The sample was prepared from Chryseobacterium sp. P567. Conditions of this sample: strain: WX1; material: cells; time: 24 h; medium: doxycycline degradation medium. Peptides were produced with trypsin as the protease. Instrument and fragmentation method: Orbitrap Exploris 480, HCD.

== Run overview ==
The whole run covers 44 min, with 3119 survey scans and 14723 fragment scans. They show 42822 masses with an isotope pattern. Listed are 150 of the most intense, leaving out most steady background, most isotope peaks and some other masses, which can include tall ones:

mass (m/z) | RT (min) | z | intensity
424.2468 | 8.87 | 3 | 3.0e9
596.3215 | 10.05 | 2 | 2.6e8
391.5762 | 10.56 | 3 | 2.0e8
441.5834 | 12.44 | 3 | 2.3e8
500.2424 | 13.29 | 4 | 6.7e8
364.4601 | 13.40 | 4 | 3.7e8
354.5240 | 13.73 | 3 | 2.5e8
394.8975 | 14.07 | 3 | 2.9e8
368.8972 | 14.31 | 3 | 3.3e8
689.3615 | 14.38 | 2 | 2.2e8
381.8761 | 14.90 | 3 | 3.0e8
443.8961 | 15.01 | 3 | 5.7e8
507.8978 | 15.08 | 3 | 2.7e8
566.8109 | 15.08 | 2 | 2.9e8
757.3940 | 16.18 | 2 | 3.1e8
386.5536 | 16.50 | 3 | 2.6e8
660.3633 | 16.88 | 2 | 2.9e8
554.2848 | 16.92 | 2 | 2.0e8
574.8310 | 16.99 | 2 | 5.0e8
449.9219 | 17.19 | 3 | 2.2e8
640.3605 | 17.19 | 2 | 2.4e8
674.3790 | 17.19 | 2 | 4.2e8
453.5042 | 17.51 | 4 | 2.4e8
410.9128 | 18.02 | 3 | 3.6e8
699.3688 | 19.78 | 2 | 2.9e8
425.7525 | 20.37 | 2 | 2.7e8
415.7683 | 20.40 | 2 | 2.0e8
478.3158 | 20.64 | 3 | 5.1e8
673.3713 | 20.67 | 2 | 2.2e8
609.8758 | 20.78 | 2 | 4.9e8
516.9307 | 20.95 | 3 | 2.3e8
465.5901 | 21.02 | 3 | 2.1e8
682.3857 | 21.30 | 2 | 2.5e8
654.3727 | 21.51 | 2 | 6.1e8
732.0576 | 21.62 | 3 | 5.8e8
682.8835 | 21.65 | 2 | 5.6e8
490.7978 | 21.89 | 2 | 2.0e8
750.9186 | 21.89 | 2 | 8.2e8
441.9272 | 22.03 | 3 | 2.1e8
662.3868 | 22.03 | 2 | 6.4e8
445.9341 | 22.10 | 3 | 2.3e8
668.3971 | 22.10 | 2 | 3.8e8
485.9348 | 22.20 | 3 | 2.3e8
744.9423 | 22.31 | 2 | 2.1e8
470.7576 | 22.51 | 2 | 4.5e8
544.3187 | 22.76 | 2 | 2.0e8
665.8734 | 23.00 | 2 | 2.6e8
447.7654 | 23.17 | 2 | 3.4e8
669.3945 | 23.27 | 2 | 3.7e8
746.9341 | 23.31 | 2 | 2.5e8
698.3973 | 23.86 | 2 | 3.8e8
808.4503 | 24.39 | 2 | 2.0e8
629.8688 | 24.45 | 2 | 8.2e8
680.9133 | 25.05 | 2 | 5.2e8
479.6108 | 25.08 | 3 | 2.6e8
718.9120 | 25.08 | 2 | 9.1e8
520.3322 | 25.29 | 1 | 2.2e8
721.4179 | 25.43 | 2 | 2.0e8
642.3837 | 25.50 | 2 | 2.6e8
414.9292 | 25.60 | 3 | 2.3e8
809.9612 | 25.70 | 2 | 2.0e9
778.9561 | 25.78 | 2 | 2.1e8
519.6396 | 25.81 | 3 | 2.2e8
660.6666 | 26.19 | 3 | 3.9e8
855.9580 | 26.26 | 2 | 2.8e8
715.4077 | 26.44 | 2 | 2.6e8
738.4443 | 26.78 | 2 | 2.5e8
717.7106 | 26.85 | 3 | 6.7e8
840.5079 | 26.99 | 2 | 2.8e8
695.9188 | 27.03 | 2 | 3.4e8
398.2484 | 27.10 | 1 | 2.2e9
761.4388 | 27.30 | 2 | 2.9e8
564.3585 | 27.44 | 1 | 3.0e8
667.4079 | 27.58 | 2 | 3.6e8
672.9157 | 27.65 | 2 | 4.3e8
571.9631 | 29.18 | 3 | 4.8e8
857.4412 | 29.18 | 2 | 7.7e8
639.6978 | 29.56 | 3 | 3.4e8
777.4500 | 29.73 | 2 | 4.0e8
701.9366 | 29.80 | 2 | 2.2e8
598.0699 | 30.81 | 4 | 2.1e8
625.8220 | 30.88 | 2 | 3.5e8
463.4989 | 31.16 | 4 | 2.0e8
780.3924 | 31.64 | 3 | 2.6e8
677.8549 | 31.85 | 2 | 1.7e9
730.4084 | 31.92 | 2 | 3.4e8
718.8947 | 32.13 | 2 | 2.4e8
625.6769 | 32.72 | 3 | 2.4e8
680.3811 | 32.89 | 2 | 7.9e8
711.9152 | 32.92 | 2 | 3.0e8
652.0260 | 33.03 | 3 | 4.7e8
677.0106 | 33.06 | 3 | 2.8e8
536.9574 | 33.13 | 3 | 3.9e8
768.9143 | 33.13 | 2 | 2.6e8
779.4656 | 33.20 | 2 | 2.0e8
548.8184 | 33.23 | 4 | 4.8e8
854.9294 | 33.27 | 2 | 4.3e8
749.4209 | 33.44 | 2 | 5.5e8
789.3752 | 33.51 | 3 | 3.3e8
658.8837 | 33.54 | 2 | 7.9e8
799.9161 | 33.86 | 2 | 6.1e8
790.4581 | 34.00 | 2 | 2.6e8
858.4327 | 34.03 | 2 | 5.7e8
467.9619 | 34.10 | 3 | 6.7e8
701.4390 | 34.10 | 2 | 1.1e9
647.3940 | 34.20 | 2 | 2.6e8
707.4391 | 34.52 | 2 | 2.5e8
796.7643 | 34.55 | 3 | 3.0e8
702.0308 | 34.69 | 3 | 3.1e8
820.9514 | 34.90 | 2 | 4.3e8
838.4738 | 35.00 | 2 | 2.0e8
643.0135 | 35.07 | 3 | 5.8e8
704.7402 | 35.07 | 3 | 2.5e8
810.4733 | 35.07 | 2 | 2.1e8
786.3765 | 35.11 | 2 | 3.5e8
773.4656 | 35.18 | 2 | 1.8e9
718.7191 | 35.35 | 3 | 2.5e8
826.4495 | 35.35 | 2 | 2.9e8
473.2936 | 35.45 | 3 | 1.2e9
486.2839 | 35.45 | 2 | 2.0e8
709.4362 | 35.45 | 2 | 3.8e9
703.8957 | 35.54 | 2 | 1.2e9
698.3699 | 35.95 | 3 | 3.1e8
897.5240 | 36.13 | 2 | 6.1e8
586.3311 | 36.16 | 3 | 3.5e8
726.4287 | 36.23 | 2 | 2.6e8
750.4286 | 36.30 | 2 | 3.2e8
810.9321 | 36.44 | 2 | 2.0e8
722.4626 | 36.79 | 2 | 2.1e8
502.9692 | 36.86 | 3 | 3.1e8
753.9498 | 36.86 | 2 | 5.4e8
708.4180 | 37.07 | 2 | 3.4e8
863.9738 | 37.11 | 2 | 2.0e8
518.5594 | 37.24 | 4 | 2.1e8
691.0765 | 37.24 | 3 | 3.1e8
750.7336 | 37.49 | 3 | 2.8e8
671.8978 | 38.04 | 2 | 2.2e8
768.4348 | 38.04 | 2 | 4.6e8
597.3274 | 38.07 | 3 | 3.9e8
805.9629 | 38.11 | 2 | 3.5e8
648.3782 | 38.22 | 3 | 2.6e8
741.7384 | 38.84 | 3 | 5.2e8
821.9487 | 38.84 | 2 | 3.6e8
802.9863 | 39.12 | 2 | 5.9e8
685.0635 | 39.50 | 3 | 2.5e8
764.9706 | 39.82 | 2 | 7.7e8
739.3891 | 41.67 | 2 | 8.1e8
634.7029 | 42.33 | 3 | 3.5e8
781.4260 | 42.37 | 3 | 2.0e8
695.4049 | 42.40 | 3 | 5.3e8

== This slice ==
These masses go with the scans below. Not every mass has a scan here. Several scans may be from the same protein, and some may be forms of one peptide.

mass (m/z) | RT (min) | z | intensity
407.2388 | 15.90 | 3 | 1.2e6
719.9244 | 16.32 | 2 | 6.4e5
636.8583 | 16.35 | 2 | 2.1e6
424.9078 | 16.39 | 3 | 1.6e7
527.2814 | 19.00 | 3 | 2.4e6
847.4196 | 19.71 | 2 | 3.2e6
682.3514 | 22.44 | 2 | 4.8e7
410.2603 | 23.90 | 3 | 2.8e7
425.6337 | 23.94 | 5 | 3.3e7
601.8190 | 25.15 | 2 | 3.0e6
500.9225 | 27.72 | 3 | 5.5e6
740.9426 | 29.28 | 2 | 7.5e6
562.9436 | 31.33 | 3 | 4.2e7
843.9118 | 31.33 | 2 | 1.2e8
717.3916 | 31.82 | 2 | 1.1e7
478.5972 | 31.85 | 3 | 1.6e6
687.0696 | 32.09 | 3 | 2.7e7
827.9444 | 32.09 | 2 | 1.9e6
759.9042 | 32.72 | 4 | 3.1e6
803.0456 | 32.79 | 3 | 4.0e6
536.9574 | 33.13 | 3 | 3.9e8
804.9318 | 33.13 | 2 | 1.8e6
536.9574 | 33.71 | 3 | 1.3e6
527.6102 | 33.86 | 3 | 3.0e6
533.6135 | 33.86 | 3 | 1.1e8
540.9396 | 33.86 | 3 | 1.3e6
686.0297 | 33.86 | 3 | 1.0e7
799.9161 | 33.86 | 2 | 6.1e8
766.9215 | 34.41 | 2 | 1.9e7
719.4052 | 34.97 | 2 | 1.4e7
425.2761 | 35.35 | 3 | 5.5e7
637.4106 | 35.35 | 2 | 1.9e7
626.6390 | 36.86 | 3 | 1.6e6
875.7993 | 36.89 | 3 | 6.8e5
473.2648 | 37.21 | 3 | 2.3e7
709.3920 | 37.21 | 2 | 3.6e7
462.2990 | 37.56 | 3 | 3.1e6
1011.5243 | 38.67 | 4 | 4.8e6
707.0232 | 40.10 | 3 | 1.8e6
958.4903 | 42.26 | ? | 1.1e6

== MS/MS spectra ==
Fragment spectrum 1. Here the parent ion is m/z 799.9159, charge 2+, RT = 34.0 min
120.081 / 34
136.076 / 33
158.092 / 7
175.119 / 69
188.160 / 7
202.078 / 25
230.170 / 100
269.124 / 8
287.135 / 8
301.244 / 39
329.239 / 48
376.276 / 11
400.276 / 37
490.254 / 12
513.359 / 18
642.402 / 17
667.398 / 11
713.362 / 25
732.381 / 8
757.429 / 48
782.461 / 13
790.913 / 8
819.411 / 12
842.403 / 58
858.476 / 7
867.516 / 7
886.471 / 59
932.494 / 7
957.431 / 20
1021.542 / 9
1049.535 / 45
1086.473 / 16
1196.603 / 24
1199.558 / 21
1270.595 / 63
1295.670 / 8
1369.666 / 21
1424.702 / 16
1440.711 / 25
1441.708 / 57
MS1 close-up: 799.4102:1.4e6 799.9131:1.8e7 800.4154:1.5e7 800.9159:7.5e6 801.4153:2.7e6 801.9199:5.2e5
Proposed sequence: [+229.1629]-VALEDEYFVER (very strong, 99%)
Source protein: Citrate synthase (EG352_17360, A0A1Z3W7E1, Chryseobacterium indologenes)
What each peak is:
120.081  immonium F
136.076  immonium Y
158.092  y1-NH3
175.119  y1
230.170  whole tag
287.135  y2-NH3
301.244  a1
329.239  b1
400.276  b2
513.359  b3
642.402  b4
713.362  y5
757.429  b5
790.913  parent-H2O++
842.403  y6
858.476  a6
886.471  b6
957.431  y7
1021.542  a7
1049.535  b7
1086.473  y8
1196.603  b8
1199.558  y9
1270.595  y10
1295.670  b9
1424.702  b10

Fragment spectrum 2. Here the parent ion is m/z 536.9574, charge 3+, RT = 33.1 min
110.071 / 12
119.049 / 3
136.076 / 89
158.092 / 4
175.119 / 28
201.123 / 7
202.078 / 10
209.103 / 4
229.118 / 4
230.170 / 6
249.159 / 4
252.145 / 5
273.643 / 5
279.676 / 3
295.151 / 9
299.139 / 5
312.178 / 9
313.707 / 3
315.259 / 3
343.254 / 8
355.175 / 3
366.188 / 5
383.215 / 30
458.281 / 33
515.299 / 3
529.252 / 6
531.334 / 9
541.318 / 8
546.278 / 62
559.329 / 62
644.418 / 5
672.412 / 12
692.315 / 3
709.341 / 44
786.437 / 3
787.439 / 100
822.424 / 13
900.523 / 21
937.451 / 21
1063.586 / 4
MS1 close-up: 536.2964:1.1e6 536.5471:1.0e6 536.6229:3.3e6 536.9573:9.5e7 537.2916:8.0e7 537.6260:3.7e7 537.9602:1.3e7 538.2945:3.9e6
Proposed sequence: [+229.1629]-IDTIDLYYAHR (very strong, 99%)
Source protein: Aldo/keto reductase (EG352_06045, A0A5R9PSG5, Chryseobacterium indologenes)
What each peak is:
110.071  immonium H
136.076  immonium Y
158.092  y1-NH3
175.119  y1
201.123  int. ID-CO
209.103  int. AH
229.118  int. ID
230.170  whole tag
273.643  y4++
295.151  y2-NH3
312.178  y2
315.259  a1
343.254  b1
355.175  y5++
366.188  y3-NH3
383.215  y3
458.281  b2
529.252  y4-NH3
531.334  a3
541.318  b3-H2O
546.278  y4
559.329  b3
644.418  a4
672.412  b4
692.315  y5-NH3
709.341  y5
787.439  b5
822.424  y6
900.523  b6
937.451  y7
1063.586  b7

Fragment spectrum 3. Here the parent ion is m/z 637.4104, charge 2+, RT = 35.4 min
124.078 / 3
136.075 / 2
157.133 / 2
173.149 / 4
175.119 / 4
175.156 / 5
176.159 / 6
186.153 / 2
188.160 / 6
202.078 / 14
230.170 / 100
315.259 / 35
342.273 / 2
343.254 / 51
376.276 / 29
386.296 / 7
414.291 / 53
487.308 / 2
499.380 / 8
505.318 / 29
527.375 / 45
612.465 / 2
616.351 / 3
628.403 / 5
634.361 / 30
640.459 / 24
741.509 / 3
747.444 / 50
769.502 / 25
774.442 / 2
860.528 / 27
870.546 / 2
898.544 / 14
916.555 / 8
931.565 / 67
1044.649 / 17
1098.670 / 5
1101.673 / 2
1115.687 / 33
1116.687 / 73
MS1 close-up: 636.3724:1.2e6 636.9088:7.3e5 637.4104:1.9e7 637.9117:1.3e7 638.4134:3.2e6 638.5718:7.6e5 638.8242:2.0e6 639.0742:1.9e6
Proposed sequence: [+229.1629]-IAILEEK[+229.1629] (very strong, 99%)
Source protein: Valine--tRNA ligase (valS, A0A5R9PMK1, Chryseobacterium indologenes)
What each peak is:
230.170  whole tag
315.259  a1
343.254  b1
376.276  y1
386.296  a2
414.291  b2
487.308  y2-H2O
499.380  a3
505.318  y2
527.375  b3
612.465  a4
616.351  y3-H2O
628.403  parent-H2O++
634.361  y3
640.459  b4
741.509  a5
747.444  y4
769.502  b5
860.528  y5
870.546  a6
898.544  b6
931.565  y6

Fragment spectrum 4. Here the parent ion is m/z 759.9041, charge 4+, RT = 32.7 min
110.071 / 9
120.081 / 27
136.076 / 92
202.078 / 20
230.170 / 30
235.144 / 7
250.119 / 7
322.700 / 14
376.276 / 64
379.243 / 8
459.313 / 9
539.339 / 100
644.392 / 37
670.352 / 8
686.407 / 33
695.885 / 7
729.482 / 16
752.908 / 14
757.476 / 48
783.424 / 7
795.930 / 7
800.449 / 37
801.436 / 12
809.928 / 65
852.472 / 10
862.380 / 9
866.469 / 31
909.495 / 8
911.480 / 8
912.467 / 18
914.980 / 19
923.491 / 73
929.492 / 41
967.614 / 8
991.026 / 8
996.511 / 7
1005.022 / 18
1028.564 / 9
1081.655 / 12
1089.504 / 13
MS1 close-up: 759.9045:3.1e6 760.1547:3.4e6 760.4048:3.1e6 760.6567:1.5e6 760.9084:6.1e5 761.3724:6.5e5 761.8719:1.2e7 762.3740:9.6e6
Proposed sequence: K[+229.1629]TQGLPLNHGDNNLNYVENFYK[+229.1629] (moderate, 65%); [+229.1629]-KTQGLPLNHGDNNLNYVENFYK[+229.1629] (very weak, 35%)
The site of the modification is ambiguous.
Source protein: Citrate synthase (EG352_17360, A0A1Z3W7E1, Chryseobacterium indologenes)
What each peak is (first sequence):
110.071  immonium H
120.081  immonium F
136.076  immonium Y
230.170  whole tag
322.700  b4++
376.276  y1
379.243  b5++
459.313  b2
539.339  y2
644.392  b4
670.352  b16+++
686.407  y3
695.885  b11++
729.482  a5
752.908  b12++
757.476  b5
783.424  y4-NH3
800.449  y4
809.928  b13++
866.469  b14++
911.480  y5-H2O
912.467  y5-NH3
914.980  b15-NH3++
923.491  b15++
929.492  y5
967.614  b7
996.511  b16-NH3++
1005.022  b16++
1028.564  y6
1081.655  b8

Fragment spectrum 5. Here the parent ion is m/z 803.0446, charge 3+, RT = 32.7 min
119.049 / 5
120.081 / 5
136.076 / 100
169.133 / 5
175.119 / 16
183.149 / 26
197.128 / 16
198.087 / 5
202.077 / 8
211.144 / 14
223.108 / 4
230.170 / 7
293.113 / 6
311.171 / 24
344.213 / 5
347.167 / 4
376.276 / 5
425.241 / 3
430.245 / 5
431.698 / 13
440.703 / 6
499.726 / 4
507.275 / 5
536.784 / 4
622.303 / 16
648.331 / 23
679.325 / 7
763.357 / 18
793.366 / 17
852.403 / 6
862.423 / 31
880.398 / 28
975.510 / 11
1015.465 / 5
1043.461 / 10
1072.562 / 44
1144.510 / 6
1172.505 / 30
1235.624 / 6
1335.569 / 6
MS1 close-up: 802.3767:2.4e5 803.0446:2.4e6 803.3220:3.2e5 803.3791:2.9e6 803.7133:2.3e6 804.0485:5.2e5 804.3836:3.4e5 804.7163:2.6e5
Proposed sequence: [+229.1629]-NYDGNSYEYPIVDSTIGDR (very strong, 99%)
Source protein: Citrate synthase (EG352_17360, A0A1Z3W7E1, Chryseobacterium indologenes)
What each peak is:
136.076  immonium Y
175.119  y1
183.149  int. PI-CO
211.144  int. PI
230.170  whole tag
293.113  int. YE
344.213  b1
347.167  y3
425.241  int. PIVD
507.275  b2
536.784  y10++
622.303  b3
648.331  y6
679.325  b4
763.357  y7
793.366  b5
852.403  a6
862.423  y8
880.398  b6
975.510  y9
1015.465  a7
1043.461  b7
1072.562  y10
1144.510  a8
1172.505  b8
1235.624  y11
1335.569  b9

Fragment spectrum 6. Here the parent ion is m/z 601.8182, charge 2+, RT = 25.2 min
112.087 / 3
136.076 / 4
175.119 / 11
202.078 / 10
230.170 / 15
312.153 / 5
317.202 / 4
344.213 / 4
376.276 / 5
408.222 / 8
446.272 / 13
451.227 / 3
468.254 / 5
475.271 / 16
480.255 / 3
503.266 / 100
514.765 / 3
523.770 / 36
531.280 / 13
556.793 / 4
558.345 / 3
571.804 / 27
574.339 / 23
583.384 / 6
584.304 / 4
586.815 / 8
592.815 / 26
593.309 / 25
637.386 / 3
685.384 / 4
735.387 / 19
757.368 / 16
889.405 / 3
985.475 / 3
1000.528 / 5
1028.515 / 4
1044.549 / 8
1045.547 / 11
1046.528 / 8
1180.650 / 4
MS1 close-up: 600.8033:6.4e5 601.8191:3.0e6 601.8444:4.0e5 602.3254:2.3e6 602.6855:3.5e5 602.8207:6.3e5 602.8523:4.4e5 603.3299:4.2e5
Proposed sequence: unassigned

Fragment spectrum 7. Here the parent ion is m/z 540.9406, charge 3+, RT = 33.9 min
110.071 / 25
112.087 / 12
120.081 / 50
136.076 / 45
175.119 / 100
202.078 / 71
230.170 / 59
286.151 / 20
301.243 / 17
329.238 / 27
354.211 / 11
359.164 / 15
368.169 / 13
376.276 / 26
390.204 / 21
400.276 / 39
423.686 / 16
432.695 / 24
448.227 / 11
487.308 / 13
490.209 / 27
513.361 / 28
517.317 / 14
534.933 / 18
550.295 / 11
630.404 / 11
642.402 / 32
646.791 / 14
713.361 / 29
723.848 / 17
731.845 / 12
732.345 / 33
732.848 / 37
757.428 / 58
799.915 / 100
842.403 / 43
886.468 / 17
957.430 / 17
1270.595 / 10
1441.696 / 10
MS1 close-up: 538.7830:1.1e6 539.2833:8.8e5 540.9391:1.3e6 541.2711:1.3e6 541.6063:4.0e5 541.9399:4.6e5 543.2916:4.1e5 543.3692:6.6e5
Proposed sequence: unidentified

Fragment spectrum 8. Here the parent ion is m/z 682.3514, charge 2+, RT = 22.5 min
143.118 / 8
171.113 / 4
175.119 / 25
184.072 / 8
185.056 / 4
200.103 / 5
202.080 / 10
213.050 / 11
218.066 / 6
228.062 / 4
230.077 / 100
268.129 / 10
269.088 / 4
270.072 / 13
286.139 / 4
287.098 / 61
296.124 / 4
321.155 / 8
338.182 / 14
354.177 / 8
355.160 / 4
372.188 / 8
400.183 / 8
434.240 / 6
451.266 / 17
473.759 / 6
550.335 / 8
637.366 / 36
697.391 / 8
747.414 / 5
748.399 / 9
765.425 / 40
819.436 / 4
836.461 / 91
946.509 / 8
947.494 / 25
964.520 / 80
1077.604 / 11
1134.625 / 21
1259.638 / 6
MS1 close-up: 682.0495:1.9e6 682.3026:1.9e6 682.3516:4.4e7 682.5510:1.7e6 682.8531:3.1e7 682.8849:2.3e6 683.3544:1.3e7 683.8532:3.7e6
Proposed sequence: NDGLQAQSVLYR (very strong, 99%)
Source protein: prolyl oligopeptidase (EU348_13480, A0A411DP54, Chryseobacterium indologenes)
What each peak is:
143.118  int. GL-CO
171.113  int. GL
175.119  y1
200.103  int. QA
202.080  a2
213.050  b2-NH3
230.077  b2
269.088  b3-H2O
270.072  b3-NH3
286.139  int. DGL
287.098  b3
321.155  y2-NH3
338.182  y2
372.188  a4
400.183  b4
434.240  y3-NH3
451.266  y3
473.759  y8-H2O++
550.335  y4
637.366  y5
747.414  y6-H2O
748.399  y6-NH3
765.425  y6
819.436  y7-NH3
836.461  y7
946.509  y8-H2O
947.494  y8-NH3
964.520  y8
1077.604  y9
1134.625  y10

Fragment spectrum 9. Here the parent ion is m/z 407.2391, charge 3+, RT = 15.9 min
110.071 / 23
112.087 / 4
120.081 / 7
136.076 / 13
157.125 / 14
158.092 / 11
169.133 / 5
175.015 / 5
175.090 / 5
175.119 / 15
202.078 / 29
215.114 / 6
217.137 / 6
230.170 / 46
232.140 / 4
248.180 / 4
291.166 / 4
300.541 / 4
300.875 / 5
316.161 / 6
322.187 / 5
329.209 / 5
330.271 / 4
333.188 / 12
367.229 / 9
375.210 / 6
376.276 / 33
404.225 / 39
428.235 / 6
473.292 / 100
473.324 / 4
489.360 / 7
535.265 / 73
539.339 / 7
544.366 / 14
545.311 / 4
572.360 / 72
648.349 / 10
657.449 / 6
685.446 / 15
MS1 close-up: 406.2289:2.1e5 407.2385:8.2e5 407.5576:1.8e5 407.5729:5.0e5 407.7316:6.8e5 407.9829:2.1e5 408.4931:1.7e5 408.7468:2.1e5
Proposed sequence: K[+229.1629]DVIMATGR (strong, 95%); [+229.1629]-KDVIMATGR (very weak, 5%)
The site of the modification is ambiguous.
Source protein: NADP-dependent malic enzyme (EU348_20275, A0A411DSP2, Chryseobacterium indologenes)
What each peak is (first sequence):
112.087  immonium R-NH3
158.092  y1-NH3
175.119  y1
215.114  y2-NH3
230.170  whole tag
232.140  y2
316.161  y3-NH3
330.271  a1
333.188  y3
404.225  y4
473.292  b2
535.265  y5
544.366  a3
572.360  b3
648.349  y6
657.449  a4
685.446  b4

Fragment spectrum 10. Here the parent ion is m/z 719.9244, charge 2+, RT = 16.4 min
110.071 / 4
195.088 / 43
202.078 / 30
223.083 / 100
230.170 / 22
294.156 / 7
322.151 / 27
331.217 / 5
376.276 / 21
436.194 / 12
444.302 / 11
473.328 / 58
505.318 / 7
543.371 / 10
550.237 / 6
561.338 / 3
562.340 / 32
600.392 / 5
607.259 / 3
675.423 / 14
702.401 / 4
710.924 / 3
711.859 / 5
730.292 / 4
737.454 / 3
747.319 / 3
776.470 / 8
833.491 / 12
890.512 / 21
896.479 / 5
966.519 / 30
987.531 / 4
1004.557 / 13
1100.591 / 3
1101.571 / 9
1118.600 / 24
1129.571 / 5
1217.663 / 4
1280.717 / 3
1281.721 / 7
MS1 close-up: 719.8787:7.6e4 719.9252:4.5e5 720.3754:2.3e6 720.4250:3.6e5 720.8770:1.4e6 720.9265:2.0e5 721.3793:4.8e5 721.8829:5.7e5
Proposed sequence: [+229.1629]-TLVGHNDPK[+229.1629] (very strong, 99%)
Source protein: MCE family protein (EU348_13330, A0A411DP20, Chryseobacterium indologenes)
What each peak is:
110.071  immonium H
230.170  whole tag
294.156  int. VGH
331.217  b1
376.276  y1
444.302  b2
473.328  y2
543.371  b3
600.392  b4
702.401  y4
710.924  parent-H2O++
737.454  b5
896.479  y6
966.519  b7

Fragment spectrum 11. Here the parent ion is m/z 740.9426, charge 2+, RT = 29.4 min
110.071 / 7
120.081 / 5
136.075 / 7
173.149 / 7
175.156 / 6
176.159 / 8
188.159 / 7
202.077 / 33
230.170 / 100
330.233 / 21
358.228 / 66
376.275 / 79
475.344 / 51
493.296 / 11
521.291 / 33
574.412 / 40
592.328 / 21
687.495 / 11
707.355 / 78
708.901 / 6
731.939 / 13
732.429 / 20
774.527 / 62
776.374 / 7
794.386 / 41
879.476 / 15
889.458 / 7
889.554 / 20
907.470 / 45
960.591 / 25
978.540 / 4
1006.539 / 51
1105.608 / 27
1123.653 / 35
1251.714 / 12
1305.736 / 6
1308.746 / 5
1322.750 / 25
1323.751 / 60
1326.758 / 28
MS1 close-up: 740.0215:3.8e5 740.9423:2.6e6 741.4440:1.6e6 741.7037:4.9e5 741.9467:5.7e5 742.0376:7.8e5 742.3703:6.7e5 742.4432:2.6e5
Proposed sequence: [+229.1629]-QYADSIVVK[+229.1629] (very strong, 99%)
Source protein: histidine kinase (EG352_05675, A0AAD1DUP2, Chryseobacterium indologenes)
What each peak is:
136.075  immonium Y
230.170  whole tag
330.233  a1
358.228  b1
376.275  y1
475.344  y2
493.296  a2
521.291  b2
574.412  y3
592.328  b3
687.495  y4
707.355  b4
731.939  parent-H2O++
732.429  parent-NH3++
774.527  y5
776.374  b5-H2O
794.386  b5
879.476  a6
889.458  b6-H2O
889.554  y6
907.470  b6
960.591  y7
978.540  a7
1006.539  b7
1105.608  b8
1123.653  y8

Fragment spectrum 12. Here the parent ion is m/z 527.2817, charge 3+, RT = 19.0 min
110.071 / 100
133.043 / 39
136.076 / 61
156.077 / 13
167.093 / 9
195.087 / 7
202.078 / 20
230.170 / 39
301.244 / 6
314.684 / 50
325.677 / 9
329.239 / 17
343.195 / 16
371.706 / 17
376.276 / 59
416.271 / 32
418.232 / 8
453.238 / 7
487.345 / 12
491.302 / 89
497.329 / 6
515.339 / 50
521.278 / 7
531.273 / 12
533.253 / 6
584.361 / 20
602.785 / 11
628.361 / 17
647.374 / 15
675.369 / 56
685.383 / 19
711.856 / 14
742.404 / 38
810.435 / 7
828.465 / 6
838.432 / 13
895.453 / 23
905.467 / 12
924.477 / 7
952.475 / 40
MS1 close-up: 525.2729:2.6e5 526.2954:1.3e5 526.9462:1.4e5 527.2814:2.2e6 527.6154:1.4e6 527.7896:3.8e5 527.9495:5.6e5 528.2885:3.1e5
Proposed sequence: [+229.1629]-VSVC[+57.0215]YGGHDK[+229.1629] (very strong, 99%)
Source protein: DEAD/DEAH box helicase (EU348_08635, A0A411DLK8, Chryseobacterium indologenes)
What each peak is:
110.071  immonium H
133.043  immonium C(cam)
136.076  immonium Y
167.093  int. GH-CO
195.087  int. GH
230.170  whole tag
301.244  a1
314.684  y3++
329.239  b1
343.195  y4++
371.706  y5++
376.276  y1
416.271  b2
453.238  y6++
487.345  a3
491.302  y2
497.329  b3-H2O
515.339  b3
521.278  parent-H2O+++
533.253  y7++
602.785  b9++
628.361  y3
647.374  a4
675.369  b4
685.383  y4
742.404  y5
810.435  a5
838.432  b5
895.453  b6
905.467  y6
924.477  a7
952.475  b7

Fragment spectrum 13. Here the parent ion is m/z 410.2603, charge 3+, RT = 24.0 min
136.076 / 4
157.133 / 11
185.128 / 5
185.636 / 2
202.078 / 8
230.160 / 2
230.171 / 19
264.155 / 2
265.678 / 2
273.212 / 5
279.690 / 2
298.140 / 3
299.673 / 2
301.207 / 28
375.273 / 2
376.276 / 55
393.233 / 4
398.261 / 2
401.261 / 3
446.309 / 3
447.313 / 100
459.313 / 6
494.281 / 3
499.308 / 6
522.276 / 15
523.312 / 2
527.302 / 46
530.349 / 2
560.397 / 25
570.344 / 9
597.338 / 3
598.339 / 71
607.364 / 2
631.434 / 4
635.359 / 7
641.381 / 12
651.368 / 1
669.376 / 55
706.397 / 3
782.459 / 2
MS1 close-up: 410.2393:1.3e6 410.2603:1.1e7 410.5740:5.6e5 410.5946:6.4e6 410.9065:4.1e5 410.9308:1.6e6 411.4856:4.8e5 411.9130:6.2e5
Proposed sequence: [+229.1629]-APEAALAK[+229.1629] (very strong, 99%)
Source protein: TlpA family protein disulfide reductase (EU348_02095, A0A411DI17, Chryseobacterium indologenes)
What each peak is:
157.133  int. AL-CO
185.128  int. AL
230.171  whole tag
273.212  a1
298.140  int. PEA
301.207  b1
376.276  y1
398.261  b2
447.313  y2
499.308  a3
527.302  b3
560.397  y3
570.344  a4
598.339  b4
631.434  y4
641.381  a5
651.368  b5-H2O
669.376  b5
782.459  b6

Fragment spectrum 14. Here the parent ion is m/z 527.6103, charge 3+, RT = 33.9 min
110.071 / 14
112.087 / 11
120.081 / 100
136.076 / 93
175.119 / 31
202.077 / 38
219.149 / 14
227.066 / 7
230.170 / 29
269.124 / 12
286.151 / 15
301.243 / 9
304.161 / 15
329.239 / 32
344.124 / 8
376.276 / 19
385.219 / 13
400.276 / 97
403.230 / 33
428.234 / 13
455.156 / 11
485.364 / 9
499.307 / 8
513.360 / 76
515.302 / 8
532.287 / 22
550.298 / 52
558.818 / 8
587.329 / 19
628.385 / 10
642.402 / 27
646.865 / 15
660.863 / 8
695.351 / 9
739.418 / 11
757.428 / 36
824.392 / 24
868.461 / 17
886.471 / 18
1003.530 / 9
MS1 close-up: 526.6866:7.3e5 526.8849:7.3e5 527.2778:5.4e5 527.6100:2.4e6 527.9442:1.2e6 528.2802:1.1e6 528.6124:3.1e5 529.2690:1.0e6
Relative to scan 1, the neutral mass is about 18.01 Da lighter. Recurring here: scan 1's b1, b2, b3, b4, b5, b6 and y1. Moved by the same mass: scan 1's y5 to 695.351, y6 to 824.392.
Proposed sequence: [+229.1629]-VALEDEYFVE[-18.0106]R (strong, 85%)
Source protein: Citrate synthase (EG352_17360, A0A1Z3W7E1, Chryseobacterium indologenes)
What each peak is:
112.087  immonium R-NH3
120.081  immonium F
136.076  immonium Y
175.119  y1
230.170  whole tag
269.124  y2-NH3
286.151  y2
301.243  a1
329.239  b1
385.219  y3
400.276  b2
485.364  a3
513.360  b3
532.287  y4
642.402  b4
695.351  y5
739.418  b5-H2O
757.428  b5
824.392  y6
868.461  b6-H2O
886.471  b6

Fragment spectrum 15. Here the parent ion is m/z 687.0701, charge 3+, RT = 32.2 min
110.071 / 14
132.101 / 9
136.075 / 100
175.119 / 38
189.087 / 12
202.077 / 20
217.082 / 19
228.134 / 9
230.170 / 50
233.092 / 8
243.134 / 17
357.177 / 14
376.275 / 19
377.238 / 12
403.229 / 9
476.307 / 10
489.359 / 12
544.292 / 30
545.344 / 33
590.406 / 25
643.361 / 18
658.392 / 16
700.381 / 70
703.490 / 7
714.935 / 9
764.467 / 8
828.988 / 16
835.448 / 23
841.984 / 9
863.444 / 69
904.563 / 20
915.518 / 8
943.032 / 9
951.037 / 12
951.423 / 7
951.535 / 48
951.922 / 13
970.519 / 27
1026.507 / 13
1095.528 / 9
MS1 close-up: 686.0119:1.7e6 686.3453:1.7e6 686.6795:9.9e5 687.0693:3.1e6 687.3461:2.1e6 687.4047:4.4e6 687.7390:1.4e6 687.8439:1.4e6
Proposed sequence: [+229.1629]-FVANAK[+229.1629]PEIVEVER (very strong, 99%)
Source protein: a variant or close relative of Valine--tRNA ligase (valS, A0A5R9PMK1, Chryseobacterium indologenes)
What each peak is:
175.119  y1
230.170  whole tag
377.238  b1
403.229  y3
476.307  b2
545.344  b6++
658.392  b8++
714.935  b9++
764.467  b10++
828.988  b11++
841.984  y13++
970.519  y8

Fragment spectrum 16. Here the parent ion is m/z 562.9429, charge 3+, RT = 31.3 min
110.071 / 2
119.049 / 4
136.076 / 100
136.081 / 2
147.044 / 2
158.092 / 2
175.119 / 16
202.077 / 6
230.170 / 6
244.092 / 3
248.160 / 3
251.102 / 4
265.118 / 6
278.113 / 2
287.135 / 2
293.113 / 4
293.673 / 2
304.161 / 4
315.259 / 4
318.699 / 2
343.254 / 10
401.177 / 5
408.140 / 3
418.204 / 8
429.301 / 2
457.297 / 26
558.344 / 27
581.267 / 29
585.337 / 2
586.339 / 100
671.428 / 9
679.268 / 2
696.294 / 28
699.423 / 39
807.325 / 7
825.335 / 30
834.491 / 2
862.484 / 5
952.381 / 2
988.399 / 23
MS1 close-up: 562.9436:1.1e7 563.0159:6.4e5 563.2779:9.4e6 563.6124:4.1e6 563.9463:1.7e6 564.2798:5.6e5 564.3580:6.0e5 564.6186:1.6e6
Proposed sequence: [+229.1629]-INELYEDYNER (very strong, 99%)
Source protein: Thioredoxin family protein (EU348_06035, A0A411DK74, Chryseobacterium indologenes)
What each peak is:
136.076  immonium Y
158.092  y1-NH3
175.119  y1
230.170  whole tag
244.092  int. NE
265.118  int. YE-CO
278.113  int. YN
287.135  y2-NH3
293.113  int. YE
304.161  y2
315.259  a1
343.254  b1
401.177  y3-NH3
408.140  int. YED
418.204  y3
429.301  a2
457.297  b2
558.344  a3
581.267  y4
586.339  b3
671.428  a4
679.268  y5-NH3
696.294  y5
699.423  b4
807.325  y6-H2O
825.335  y6
834.491  a5
862.484  b5
988.399  y7

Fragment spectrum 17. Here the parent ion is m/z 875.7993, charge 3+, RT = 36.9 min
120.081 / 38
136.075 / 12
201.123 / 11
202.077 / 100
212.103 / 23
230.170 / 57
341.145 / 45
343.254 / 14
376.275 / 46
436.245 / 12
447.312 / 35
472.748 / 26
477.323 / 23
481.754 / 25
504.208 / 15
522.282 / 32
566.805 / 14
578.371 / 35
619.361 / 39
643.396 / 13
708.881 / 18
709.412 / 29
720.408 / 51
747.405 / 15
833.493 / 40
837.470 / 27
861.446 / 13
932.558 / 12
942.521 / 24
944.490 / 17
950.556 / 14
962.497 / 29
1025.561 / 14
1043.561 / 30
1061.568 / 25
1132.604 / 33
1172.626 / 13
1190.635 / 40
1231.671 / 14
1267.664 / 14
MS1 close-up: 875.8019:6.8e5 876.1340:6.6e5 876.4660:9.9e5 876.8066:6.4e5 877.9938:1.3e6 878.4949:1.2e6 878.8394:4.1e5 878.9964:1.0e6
Proposed sequence: [+229.1629]-VNISGNGATFPNEYVITGDAK[+229.1629] (very strong, 99%)
Source protein: TlpA family protein disulfide reductase (EU348_02095, A0A411DI17, Chryseobacterium indologenes)
What each peak is:
120.081  immonium F
136.075  immonium Y
230.170  whole tag
341.145  int. PNE
376.275  y1
447.312  y2
504.208  int. PNEY
619.361  y4
643.396  b4
720.408  y5
833.493  y6
932.558  y7
942.521  b8
1025.561  b9-H2O
1043.561  b9
1172.626  b10-H2O
1190.635  b10
Likely interfering peptide: [+229.1629]-STITDNTVAVQGMEIQMTTK[+229.1629], 3+, precursor 876.13. Ions: y2 477.323, y3 578.371, y4 709.412, b5 747.405, y5 837.470, b6 861.446, y6 950.556, b7 962.497, b8 1061.568, b9 1132.604, b10 1231.671, y9 1267.664

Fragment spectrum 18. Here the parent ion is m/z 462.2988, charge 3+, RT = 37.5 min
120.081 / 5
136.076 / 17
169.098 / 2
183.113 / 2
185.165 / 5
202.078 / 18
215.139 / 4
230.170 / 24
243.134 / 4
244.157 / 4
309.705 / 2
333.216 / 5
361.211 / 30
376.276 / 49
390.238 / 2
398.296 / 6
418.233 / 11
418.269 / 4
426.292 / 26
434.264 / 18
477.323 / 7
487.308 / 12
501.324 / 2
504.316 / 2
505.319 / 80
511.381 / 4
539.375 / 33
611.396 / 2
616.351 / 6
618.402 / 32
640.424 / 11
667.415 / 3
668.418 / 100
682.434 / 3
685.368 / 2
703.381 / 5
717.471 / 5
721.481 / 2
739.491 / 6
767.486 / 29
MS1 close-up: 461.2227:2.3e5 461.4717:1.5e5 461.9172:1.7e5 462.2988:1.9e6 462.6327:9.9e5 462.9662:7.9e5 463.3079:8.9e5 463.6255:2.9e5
Proposed sequence: [+229.1629]-PVLEVIEK[+229.1629] (very strong, 99%)
Source protein: NADP-dependent malic enzyme (EU348_20275, A0A411DSP2, Chryseobacterium indologenes)
What each peak is:
215.139  int. LE-CO
230.170  whole tag
243.134  int. LE
244.157  y2-H2O++
309.705  y3++
376.276  y1
398.296  a2
426.292  b2
487.308  y2-H2O
505.319  y2
511.381  a3
539.375  b3
618.402  y3
640.424  a4
668.418  b4
717.471  y4
739.491  a5
767.486  b5

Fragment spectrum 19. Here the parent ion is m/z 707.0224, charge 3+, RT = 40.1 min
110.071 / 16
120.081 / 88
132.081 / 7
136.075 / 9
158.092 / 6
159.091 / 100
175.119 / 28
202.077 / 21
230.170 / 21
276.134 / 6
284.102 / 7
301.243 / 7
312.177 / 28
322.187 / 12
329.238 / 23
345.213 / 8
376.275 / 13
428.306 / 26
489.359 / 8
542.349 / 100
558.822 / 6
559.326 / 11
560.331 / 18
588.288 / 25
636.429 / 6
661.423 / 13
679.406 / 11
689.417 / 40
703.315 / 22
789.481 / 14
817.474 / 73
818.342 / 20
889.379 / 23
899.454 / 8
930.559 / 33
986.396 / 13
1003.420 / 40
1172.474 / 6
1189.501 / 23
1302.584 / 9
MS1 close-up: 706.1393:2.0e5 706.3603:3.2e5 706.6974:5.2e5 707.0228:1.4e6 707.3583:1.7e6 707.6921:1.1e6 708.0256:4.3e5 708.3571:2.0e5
Proposed sequence: [+229.1629]-VVNFQLWNAN[+0.9840]DFEHR (very strong, 99%)
Source protein: Uncharacterized protein (AOB46_00965, A0A0N0IXY3, Chryseobacterium indologenes)
What each peak is:
110.071  immonium H
120.081  immonium F
158.092  y1-NH3
159.091  immonium W
175.119  y1
230.170  whole tag
276.134  int. FQ
301.243  a1
312.177  y2
329.238  b1
428.306  b2
542.349  b3
588.288  y4
661.423  a4
689.417  b4
703.315  y5
789.481  a5
817.474  b5
818.342  y6
889.379  y7
930.559  b6
986.396  y8-NH3
1003.420  y8
1172.474  y9-NH3
1189.501  y9
1302.584  y10

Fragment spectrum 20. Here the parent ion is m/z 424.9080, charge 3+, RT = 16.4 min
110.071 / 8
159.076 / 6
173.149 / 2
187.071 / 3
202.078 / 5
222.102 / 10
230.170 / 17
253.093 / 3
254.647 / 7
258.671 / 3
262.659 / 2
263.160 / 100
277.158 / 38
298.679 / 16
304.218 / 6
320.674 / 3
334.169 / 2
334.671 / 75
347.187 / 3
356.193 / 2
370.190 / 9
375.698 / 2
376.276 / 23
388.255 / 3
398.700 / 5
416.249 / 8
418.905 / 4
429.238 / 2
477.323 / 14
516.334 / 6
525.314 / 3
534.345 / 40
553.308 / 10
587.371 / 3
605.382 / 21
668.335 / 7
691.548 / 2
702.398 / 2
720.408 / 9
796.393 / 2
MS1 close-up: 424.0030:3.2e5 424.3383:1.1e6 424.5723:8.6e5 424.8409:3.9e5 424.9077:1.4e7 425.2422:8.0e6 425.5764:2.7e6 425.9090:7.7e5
Proposed sequence: [+229.1629]-WHDAGTK[+229.1629] (very strong, 99%)
Source protein: prolyl oligopeptidase (EU348_13480, A0A411DP54, Chryseobacterium indologenes)
What each peak is:
110.071  immonium H
159.076  int. GT
187.071  int. DA
230.170  whole tag
253.093  int. HD
258.671  y3-H2O++
277.158  b2++
334.671  b3++
370.190  b4++
376.276  y1
388.255  a1
398.700  b5++
416.249  b1
418.905  parent-H2O+++
429.238  y6++
477.323  y2
516.334  y3-H2O
525.314  a2
534.345  y3
553.308  b2
587.371  y4-H2O
605.382  y4
668.335  b3
702.398  y5-H2O
720.408  y5
796.393  b5

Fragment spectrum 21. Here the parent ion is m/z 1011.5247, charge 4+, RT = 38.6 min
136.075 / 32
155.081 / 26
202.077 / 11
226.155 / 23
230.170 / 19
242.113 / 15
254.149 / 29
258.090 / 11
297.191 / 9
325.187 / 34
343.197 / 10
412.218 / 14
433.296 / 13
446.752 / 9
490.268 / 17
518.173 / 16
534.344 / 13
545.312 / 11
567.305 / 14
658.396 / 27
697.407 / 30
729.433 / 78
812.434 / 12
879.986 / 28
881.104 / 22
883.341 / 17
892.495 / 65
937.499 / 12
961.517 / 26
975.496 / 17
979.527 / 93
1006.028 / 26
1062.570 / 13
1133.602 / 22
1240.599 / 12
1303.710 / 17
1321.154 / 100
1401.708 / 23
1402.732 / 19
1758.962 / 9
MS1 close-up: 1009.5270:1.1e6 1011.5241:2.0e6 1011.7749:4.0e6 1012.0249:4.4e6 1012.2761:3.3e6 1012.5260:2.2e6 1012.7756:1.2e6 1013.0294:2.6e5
Proposed sequence: [+229.1629]-DLSLAYSPGVAVPC[+57.0215]MEIHDK[+229.1629]PETVYDYTGK[+229.1629] (very strong, 99%)
Source protein: NADP-dependent malic enzyme (EU348_20275, A0A411DSP2, Chryseobacterium indologenes)
What each peak is:
136.075  immonium Y
155.081  int. PG
230.170  whole tag
242.113  int. SPG
254.149  int. PGV
258.090  int. PC[+57.0215]
325.187  int. PGVA
433.296  y2
518.173  int. PC[+57.0215]ME
534.344  y3
545.312  b3
658.396  b4
697.407  y4
729.433  b5
812.434  y5
879.986  y11++
881.104  y18+++
892.495  b6
937.499  y12++
961.517  b7-H2O
975.496  y6
979.527  b7
1006.028  y13++
1062.570  y14++
1133.602  b9
1303.710  b11
1321.154  y18++
1401.708  y10
1758.962  y11

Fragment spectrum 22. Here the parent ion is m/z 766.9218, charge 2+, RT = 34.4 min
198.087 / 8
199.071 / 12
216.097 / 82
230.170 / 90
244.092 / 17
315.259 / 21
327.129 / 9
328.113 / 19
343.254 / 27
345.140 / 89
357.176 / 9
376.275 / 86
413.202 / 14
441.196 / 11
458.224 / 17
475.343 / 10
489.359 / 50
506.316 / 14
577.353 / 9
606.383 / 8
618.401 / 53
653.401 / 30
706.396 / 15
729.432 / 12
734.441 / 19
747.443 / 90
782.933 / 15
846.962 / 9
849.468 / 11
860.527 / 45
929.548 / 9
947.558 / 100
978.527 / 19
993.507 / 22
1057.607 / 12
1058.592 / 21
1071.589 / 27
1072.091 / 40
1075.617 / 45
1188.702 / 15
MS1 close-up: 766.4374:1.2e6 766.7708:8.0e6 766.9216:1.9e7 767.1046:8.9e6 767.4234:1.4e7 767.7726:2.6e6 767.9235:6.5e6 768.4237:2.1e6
Proposed sequence: TNELQSLEELK[+229.1629] (weak, 50%); TNEIQSLEELK[+229.1629] (weak, 50%)
These differ only by I and L, which have the same mass.
Source protein: Thioredoxin family protein (EU348_06035, A0A411DK74, Chryseobacterium indologenes)
What each peak is (first sequence):
198.087  b2-H2O
199.071  b2-NH3
216.097  b2
230.170  whole tag
244.092  int. NE
327.129  b3-H2O
328.113  b3-NH3
345.140  b3
357.176  int. NEL
376.275  y1
441.196  b4-NH3
458.224  b4
489.359  y2
618.401  y3
729.432  y4-H2O
747.443  y4
860.527  y5
929.548  y6-H2O
947.558  y6
1057.607  y7-H2O
1058.592  y7-NH3
1075.617  y7
1188.702  y8

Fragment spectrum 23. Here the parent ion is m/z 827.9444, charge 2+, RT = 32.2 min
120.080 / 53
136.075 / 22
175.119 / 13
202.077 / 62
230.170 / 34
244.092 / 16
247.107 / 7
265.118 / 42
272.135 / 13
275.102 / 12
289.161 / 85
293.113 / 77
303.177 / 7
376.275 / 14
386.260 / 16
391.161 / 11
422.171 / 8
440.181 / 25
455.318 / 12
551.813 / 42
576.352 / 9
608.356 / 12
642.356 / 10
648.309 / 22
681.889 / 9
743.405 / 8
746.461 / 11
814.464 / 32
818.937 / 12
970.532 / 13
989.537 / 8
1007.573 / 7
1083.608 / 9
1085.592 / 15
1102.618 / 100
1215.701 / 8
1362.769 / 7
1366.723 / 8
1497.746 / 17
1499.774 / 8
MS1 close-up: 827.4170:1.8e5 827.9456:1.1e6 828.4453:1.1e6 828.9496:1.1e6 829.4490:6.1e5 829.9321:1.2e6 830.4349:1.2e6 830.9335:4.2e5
Proposed sequence: EYFIPK[+229.1629]PFDNR (very strong, 99%)
Source protein: NADP-dependent malic enzyme (EU348_20275, A0A411DSP2, Chryseobacterium indologenes)
What each peak is:
120.080  immonium F
136.075  immonium Y
175.119  y1
230.170  whole tag
265.118  a2
272.135  y2-NH3
275.102  b2-H2O
289.161  y2
293.113  b2
422.171  b3-H2O
440.181  b3
455.318  int. PK[+229.1629]
551.813  y7++
608.356  y8++
648.309  y5
681.889  y9++
814.464  int. PK[+229.1629]PFD
818.937  parent-H2O++
1007.573  b6
1085.592  y7-NH3
1102.618  y7
1215.701  y8
1362.769  y9
1366.723  b9

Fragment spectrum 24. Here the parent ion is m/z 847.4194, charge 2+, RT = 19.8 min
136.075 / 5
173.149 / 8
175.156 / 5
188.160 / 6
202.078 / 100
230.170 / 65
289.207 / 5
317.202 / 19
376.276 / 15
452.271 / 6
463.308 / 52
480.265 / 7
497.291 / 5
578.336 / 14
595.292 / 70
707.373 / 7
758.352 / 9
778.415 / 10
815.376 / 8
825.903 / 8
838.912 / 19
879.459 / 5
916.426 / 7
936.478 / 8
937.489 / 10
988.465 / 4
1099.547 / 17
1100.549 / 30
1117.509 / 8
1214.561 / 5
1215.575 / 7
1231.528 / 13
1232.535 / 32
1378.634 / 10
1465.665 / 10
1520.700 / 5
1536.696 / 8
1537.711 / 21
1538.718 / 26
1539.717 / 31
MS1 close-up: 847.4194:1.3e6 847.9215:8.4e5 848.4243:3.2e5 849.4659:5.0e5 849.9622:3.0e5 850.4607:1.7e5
Proposed sequence: [+229.1629]-SYDYGTAEDSK[+229.1629] (very strong, 99%)
Source protein: prolyl oligopeptidase (EU348_13480, A0A411DP54, Chryseobacterium indologenes)
What each peak is:
136.075  immonium Y
230.170  whole tag
289.207  a1
317.202  b1
376.276  y1
452.271  a2
463.308  y2
480.265  b2
578.336  y3
595.292  b3
707.373  y4
758.352  b4
778.415  y5
815.376  b5
838.912  parent-NH3++
879.459  y6
916.426  b6
936.478  y7
937.489  y7 isotope
1099.547  y8
1214.561  y9
1231.528  b9

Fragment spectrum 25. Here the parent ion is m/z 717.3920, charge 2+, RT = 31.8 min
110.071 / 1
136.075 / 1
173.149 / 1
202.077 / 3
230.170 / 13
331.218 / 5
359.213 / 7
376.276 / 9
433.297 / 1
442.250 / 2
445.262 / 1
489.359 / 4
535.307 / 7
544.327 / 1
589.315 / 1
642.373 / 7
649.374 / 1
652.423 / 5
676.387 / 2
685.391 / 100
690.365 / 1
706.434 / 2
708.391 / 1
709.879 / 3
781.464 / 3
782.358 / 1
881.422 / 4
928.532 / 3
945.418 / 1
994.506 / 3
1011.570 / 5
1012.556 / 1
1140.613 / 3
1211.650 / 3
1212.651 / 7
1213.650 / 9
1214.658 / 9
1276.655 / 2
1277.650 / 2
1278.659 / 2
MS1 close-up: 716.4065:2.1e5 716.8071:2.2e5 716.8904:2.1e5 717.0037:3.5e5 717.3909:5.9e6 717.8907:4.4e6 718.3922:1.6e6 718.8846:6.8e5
Proposed sequence: [+229.1629]-EM[+15.9949]FEYLK[+229.1629] (very strong, 99%)
Source protein: prolyl oligopeptidase (EU348_13480, A0A411DP54, Chryseobacterium indologenes)
What each peak is:
136.075  immonium Y
230.170  whole tag
331.218  a1
359.213  b1
376.276  y1
442.250  b2-CH4SO
489.359  y2
589.315  b3-CH4SO
652.423  y3
685.391  parent-CH4SO++
708.391  parent-H2O++
781.464  y4
782.358  b4
881.422  b5-CH4SO
928.532  y5
945.418  b5
994.506  b6-CH4SO
1011.570  y6-CH4SO

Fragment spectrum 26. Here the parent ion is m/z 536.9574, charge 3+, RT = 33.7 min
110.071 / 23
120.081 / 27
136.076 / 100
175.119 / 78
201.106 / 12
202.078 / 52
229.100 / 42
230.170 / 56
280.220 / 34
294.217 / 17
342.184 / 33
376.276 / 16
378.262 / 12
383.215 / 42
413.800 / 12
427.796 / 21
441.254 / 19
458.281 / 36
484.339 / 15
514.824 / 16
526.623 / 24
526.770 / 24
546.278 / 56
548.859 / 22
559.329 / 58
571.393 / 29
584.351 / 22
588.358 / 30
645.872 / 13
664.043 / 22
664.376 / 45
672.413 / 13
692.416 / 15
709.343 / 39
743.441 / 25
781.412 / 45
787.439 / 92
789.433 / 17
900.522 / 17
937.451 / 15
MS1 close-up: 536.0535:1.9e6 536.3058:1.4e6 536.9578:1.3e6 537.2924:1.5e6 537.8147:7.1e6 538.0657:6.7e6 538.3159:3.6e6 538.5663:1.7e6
The same precursor as scan 2. Recurring here: scan 2's b4, b5, b6, y1, y3, y4, y5 and y7.
Proposed sequence: [+229.1629]-IDTIDLYYAHR (very strong, 99%)
Source protein: Aldo/keto reductase (EG352_06045, A0A5R9PSG5, Chryseobacterium indologenes)
What each peak is:
110.071  immonium H
136.076  immonium Y
175.119  y1
230.170  whole tag
383.215  y3
458.281  b2
546.278  y4
559.329  b3
672.413  b4
709.343  y5
787.439  b5
900.522  b6
937.451  y7

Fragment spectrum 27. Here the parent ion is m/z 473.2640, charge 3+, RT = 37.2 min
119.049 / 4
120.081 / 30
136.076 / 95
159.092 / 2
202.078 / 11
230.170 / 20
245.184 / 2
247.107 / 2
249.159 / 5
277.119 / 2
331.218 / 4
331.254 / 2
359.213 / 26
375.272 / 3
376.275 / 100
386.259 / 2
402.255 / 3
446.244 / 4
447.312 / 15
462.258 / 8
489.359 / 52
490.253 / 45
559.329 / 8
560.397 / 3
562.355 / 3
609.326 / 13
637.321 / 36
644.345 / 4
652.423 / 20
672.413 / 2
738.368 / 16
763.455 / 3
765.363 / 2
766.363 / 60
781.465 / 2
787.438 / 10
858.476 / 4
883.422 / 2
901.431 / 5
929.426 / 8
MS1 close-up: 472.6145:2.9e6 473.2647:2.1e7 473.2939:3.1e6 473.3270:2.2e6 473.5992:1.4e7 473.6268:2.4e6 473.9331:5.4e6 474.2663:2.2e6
Compared with scan 25, the neutral mass is about 16.00 Da lighter. Shared peaks include scan 25's b1, y1, y2, y3 and y4. Moved by the same mass: scan 25's b4 to 766.363, b5 to 929.426.
Proposed sequence: [+229.1629]-EMFEYLK[+229.1629] (very strong, 99%)
Source protein: prolyl oligopeptidase (EU348_13480, A0A411DP54, Chryseobacterium indologenes)
What each peak is:
120.081  immonium F
136.076  immonium Y
230.170  whole tag
245.184  y2++
277.119  int. FE
331.218  a1
359.213  b1
376.275  y1
462.258  a2
489.359  y2
490.253  b2
609.326  a3
637.321  b3
652.423  y3
738.368  a4
763.455  y4-H2O
766.363  b4
781.465  y4
901.431  a5
929.426  b5

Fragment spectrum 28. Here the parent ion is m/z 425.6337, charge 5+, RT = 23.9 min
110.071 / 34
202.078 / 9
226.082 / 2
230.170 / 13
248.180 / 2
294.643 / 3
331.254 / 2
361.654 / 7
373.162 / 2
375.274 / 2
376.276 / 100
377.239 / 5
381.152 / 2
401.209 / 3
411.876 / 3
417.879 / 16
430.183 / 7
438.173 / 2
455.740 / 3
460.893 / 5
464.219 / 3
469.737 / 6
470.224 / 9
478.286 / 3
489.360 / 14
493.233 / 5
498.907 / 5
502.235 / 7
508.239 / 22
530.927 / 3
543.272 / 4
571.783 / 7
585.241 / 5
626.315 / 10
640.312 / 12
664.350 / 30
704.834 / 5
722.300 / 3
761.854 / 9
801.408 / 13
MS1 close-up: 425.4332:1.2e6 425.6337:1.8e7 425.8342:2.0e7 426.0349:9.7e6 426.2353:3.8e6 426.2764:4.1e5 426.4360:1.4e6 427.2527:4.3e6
Proposed sequence: [+229.1629]-FTADHHFGHENIIK[+229.1629] (very strong, 99%)
Source protein: Metallophosphoesterase family protein (CRDW_34270, A0ABM8KAI7, Chryseobacterium gambrini)
What each peak is:
110.071  immonium H
230.170  whole tag
376.276  y1
377.239  b1
381.152  int. HEN
401.209  b5++
438.173  int. GHEN
469.737  b6++
470.224  b10+++
478.286  b2
489.360  y2
508.239  b11+++
543.272  b7++
571.783  b8++
640.312  b9++
664.350  b4
704.834  b10++
761.854  b11++
801.408  b5

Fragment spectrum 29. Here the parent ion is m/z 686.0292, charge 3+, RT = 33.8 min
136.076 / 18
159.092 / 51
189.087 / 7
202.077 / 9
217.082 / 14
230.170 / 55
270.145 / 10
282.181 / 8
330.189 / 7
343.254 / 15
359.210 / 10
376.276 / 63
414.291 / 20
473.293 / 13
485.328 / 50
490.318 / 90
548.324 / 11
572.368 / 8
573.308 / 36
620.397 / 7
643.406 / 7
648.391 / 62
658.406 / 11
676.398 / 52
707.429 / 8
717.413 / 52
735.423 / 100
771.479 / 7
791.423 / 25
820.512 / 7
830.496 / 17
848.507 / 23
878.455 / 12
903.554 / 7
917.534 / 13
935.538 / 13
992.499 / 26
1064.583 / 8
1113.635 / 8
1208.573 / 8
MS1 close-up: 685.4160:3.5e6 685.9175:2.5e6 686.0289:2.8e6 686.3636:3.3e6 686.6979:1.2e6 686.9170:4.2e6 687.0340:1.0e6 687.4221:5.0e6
Proposed sequence: [+229.1629]-LAAYSISEGGSDWNK[+229.1629] (very strong, 99%)
Source protein: prolyl oligopeptidase (EU348_13480, A0A411DP54, Chryseobacterium indologenes)
What each peak is:
136.076  immonium Y
159.092  immonium W
189.087  int. SE-CO
217.082  int. SE
230.170  whole tag
330.189  y3-NH3++
343.254  b1
376.276  y1
414.291  b2
473.293  y2-NH3
485.328  b3
490.318  y2
620.397  a4
648.391  b4
676.398  y3
707.429  a5
717.413  b5-H2O
735.423  b5
791.423  y4
820.512  a6
830.496  b6-H2O
848.507  b6
878.455  y5
917.534  b7-H2O
935.538  b7
992.499  y7
1064.583  b8
1208.573  y9

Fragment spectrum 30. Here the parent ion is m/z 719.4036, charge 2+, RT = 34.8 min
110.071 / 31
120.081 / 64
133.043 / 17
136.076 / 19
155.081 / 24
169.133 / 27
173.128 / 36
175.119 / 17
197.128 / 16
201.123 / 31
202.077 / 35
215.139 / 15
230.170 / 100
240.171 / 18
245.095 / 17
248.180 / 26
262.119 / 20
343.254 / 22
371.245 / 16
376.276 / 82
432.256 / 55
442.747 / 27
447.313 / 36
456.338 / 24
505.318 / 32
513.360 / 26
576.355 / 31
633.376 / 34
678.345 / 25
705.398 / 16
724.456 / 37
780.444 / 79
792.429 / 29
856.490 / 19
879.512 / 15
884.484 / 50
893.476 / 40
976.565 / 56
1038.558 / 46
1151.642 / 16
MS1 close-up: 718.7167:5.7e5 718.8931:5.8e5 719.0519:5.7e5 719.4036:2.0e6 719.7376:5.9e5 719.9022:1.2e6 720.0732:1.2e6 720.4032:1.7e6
Proposed sequence: SLFNPVFQEK[+229.1629] (very strong, 99%)
Source protein: histidine kinase (EG352_05675, A0AAD1DUP2, Chryseobacterium indologenes)
What each peak is:
120.081  immonium F
173.128  a2
201.123  b2
230.170  whole tag
376.276  y1
505.318  y2
633.376  y3
780.444  y4
879.512  y5
976.565  y6

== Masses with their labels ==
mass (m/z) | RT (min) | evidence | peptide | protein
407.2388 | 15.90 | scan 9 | K[+229.1629]DVIMATGR (site uncertain) | NADP-dependent malic enzyme (A0A411DSP2)
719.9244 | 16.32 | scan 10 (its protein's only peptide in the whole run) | [+229.1629]-TLVGHNDPK[+229.1629] | MCE family protein (A0A411DP20) (rests on one peptide)
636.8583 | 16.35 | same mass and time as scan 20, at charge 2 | [+229.1629]-WHDAGTK[+229.1629] | prolyl oligopeptidase (A0A411DP54)
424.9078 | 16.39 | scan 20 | [+229.1629]-WHDAGTK[+229.1629] | prolyl oligopeptidase (A0A411DP54)
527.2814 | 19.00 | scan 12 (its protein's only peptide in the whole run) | [+229.1629]-VSVC[+57.0215]YGGHDK[+229.1629] | DEAD/DEAH box helicase (A0A411DLK8) (rests on one peptide)
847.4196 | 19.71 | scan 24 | [+229.1629]-SYDYGTAEDSK[+229.1629] | prolyl oligopeptidase (A0A411DP54)
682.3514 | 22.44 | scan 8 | NDGLQAQSVLYR | prolyl oligopeptidase (A0A411DP54)
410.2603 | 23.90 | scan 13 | [+229.1629]-APEAALAK[+229.1629] | TlpA family protein disulfide reductase (A0A411DI17)
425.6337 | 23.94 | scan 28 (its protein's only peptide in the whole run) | [+229.1629]-FTADHHFGHENIIK[+229.1629] | Metallophosphoesterase family protein (A0ABM8KAI7) (rests on one peptide)
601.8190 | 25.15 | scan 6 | unassigned | -
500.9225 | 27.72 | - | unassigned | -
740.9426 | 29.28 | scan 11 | [+229.1629]-QYADSIVVK[+229.1629] | histidine kinase (A0AAD1DUP2)
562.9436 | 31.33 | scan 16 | [+229.1629]-INELYEDYNER | Thioredoxin family protein (A0A411DK74)
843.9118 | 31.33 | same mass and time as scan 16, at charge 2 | [+229.1629]-INELYEDYNER | Thioredoxin family protein (A0A411DK74)
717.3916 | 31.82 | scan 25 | [+229.1629]-EM[+15.9949]FEYLK[+229.1629] | prolyl oligopeptidase (A0A411DP54)
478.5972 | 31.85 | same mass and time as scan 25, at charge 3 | [+229.1629]-EM[+15.9949]FEYLK[+229.1629] | prolyl oligopeptidase (A0A411DP54)
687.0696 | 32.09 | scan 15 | [+229.1629]-FVANAK[+229.1629]PEIVEVER | a variant or close relative of valS
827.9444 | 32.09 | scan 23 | EYFIPK[+229.1629]PFDNR | NADP-dependent malic enzyme (A0A411DSP2)
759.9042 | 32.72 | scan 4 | K[+229.1629]TQGLPLNHGDNNLNYVENFYK[+229.1629] (site uncertain) | Citrate synthase (A0A1Z3W7E1)
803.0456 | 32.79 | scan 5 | [+229.1629]-NYDGNSYEYPIVDSTIGDR | Citrate synthase (A0A1Z3W7E1)
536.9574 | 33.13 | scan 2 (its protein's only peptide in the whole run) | [+229.1629]-IDTIDLYYAHR | Aldo/keto reductase (A0A5R9PSG5) (rests on one peptide)
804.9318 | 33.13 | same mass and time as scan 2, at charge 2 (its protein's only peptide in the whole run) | [+229.1629]-IDTIDLYYAHR | Aldo/keto reductase (A0A5R9PSG5) (rests on one peptide)
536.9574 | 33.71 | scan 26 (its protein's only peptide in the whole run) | [+229.1629]-IDTIDLYYAHR | Aldo/keto reductase (A0A5R9PSG5) (rests on one peptide)
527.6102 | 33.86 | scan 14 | [+229.1629]-VALEDEYFVE[-18.0106]R | Citrate synthase (A0A1Z3W7E1)
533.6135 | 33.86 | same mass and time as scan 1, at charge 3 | [+229.1629]-VALEDEYFVER | Citrate synthase (A0A1Z3W7E1)
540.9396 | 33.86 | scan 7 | unassigned | -
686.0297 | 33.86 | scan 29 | [+229.1629]-LAAYSISEGGSDWNK[+229.1629] | prolyl oligopeptidase (A0A411DP54)
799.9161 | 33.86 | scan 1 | [+229.1629]-VALEDEYFVER | Citrate synthase (A0A1Z3W7E1)
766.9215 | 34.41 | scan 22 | TNELQSLEELK[+229.1629] (I or L uncertain) | Thioredoxin family protein (A0A411DK74)
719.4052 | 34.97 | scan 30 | SLFNPVFQEK[+229.1629] | histidine kinase (A0AAD1DUP2)
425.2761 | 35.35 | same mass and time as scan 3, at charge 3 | [+229.1629]-IAILEEK[+229.1629] | valS
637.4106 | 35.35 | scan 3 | [+229.1629]-IAILEEK[+229.1629] | valS
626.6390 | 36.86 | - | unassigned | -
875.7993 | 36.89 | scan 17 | [+229.1629]-VNISGNGATFPNEYVITGDAK[+229.1629] | TlpA family protein disulfide reductase (A0A411DI17)
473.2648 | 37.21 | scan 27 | [+229.1629]-EMFEYLK[+229.1629] | prolyl oligopeptidase (A0A411DP54)
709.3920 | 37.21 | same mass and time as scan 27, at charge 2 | [+229.1629]-EMFEYLK[+229.1629] | prolyl oligopeptidase (A0A411DP54)
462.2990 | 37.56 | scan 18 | [+229.1629]-PVLEVIEK[+229.1629] | NADP-dependent malic enzyme (A0A411DSP2)
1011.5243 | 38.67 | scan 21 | [+229.1629]-DLSLAYSPGVAVPC[+57.0215]MEIHDK[+229.1629]PETVYDYTGK[+229.1629] | NADP-dependent malic enzyme (A0A411DSP2)
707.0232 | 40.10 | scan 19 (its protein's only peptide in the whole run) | [+229.1629]-VVNFQLWNAN[+0.9840]DFEHR | Uncharacterized protein (A0A0N0IXY3) (rests on one peptide)
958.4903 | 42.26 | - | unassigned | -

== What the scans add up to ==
- Scans 1, 4, 5 and 14: 3 peptides of Citrate synthase (EG352_17360, A0A1Z3W7E1, Chryseobacterium indologenes). These scans cover residues 9-27, 179-200 and 347-357 of its 428 residues.
- Scans 3 and 15: 2 peptides of Valine--tRNA ligase (valS, A0A5R9PMK1, Chryseobacterium indologenes) or of its close relatives.
- Scans 8, 20, 24, 25, 27 and 29: 5 peptides of prolyl oligopeptidase (EU348_13480, A0A411DP54, Chryseobacterium indologenes). These scans cover residues 108-119, 155-169, 513-519 and 595-612 of its 700 residues.
- Scans 9, 18, 21 and 23: 4 peptides of NADP-dependent malic enzyme (EU348_20275, A0A411DSP2, Chryseobacterium indologenes). These scans cover residues 41-70, 308-316, 382-392 and 569-576 of its 761 residues.
- Scans 11 and 30: 2 peptides of histidine kinase (EG352_05675, A0AAD1DUP2, Chryseobacterium indologenes). These scans cover residues 613-622 and 1029-1037 of its 1202 residues.
- Scans 13 and 17: 2 peptides of TlpA family protein disulfide reductase (EU348_02095, A0A411DI17, Chryseobacterium indologenes). These scans cover residues 91-111 and 336-343 of its 513 residues.
- Scans 16 and 22: 2 peptides of Thioredoxin family protein (EU348_06035, A0A411DK74, Chryseobacterium indologenes). These scans cover residues 25-35 and 59-69 of its 184 residues.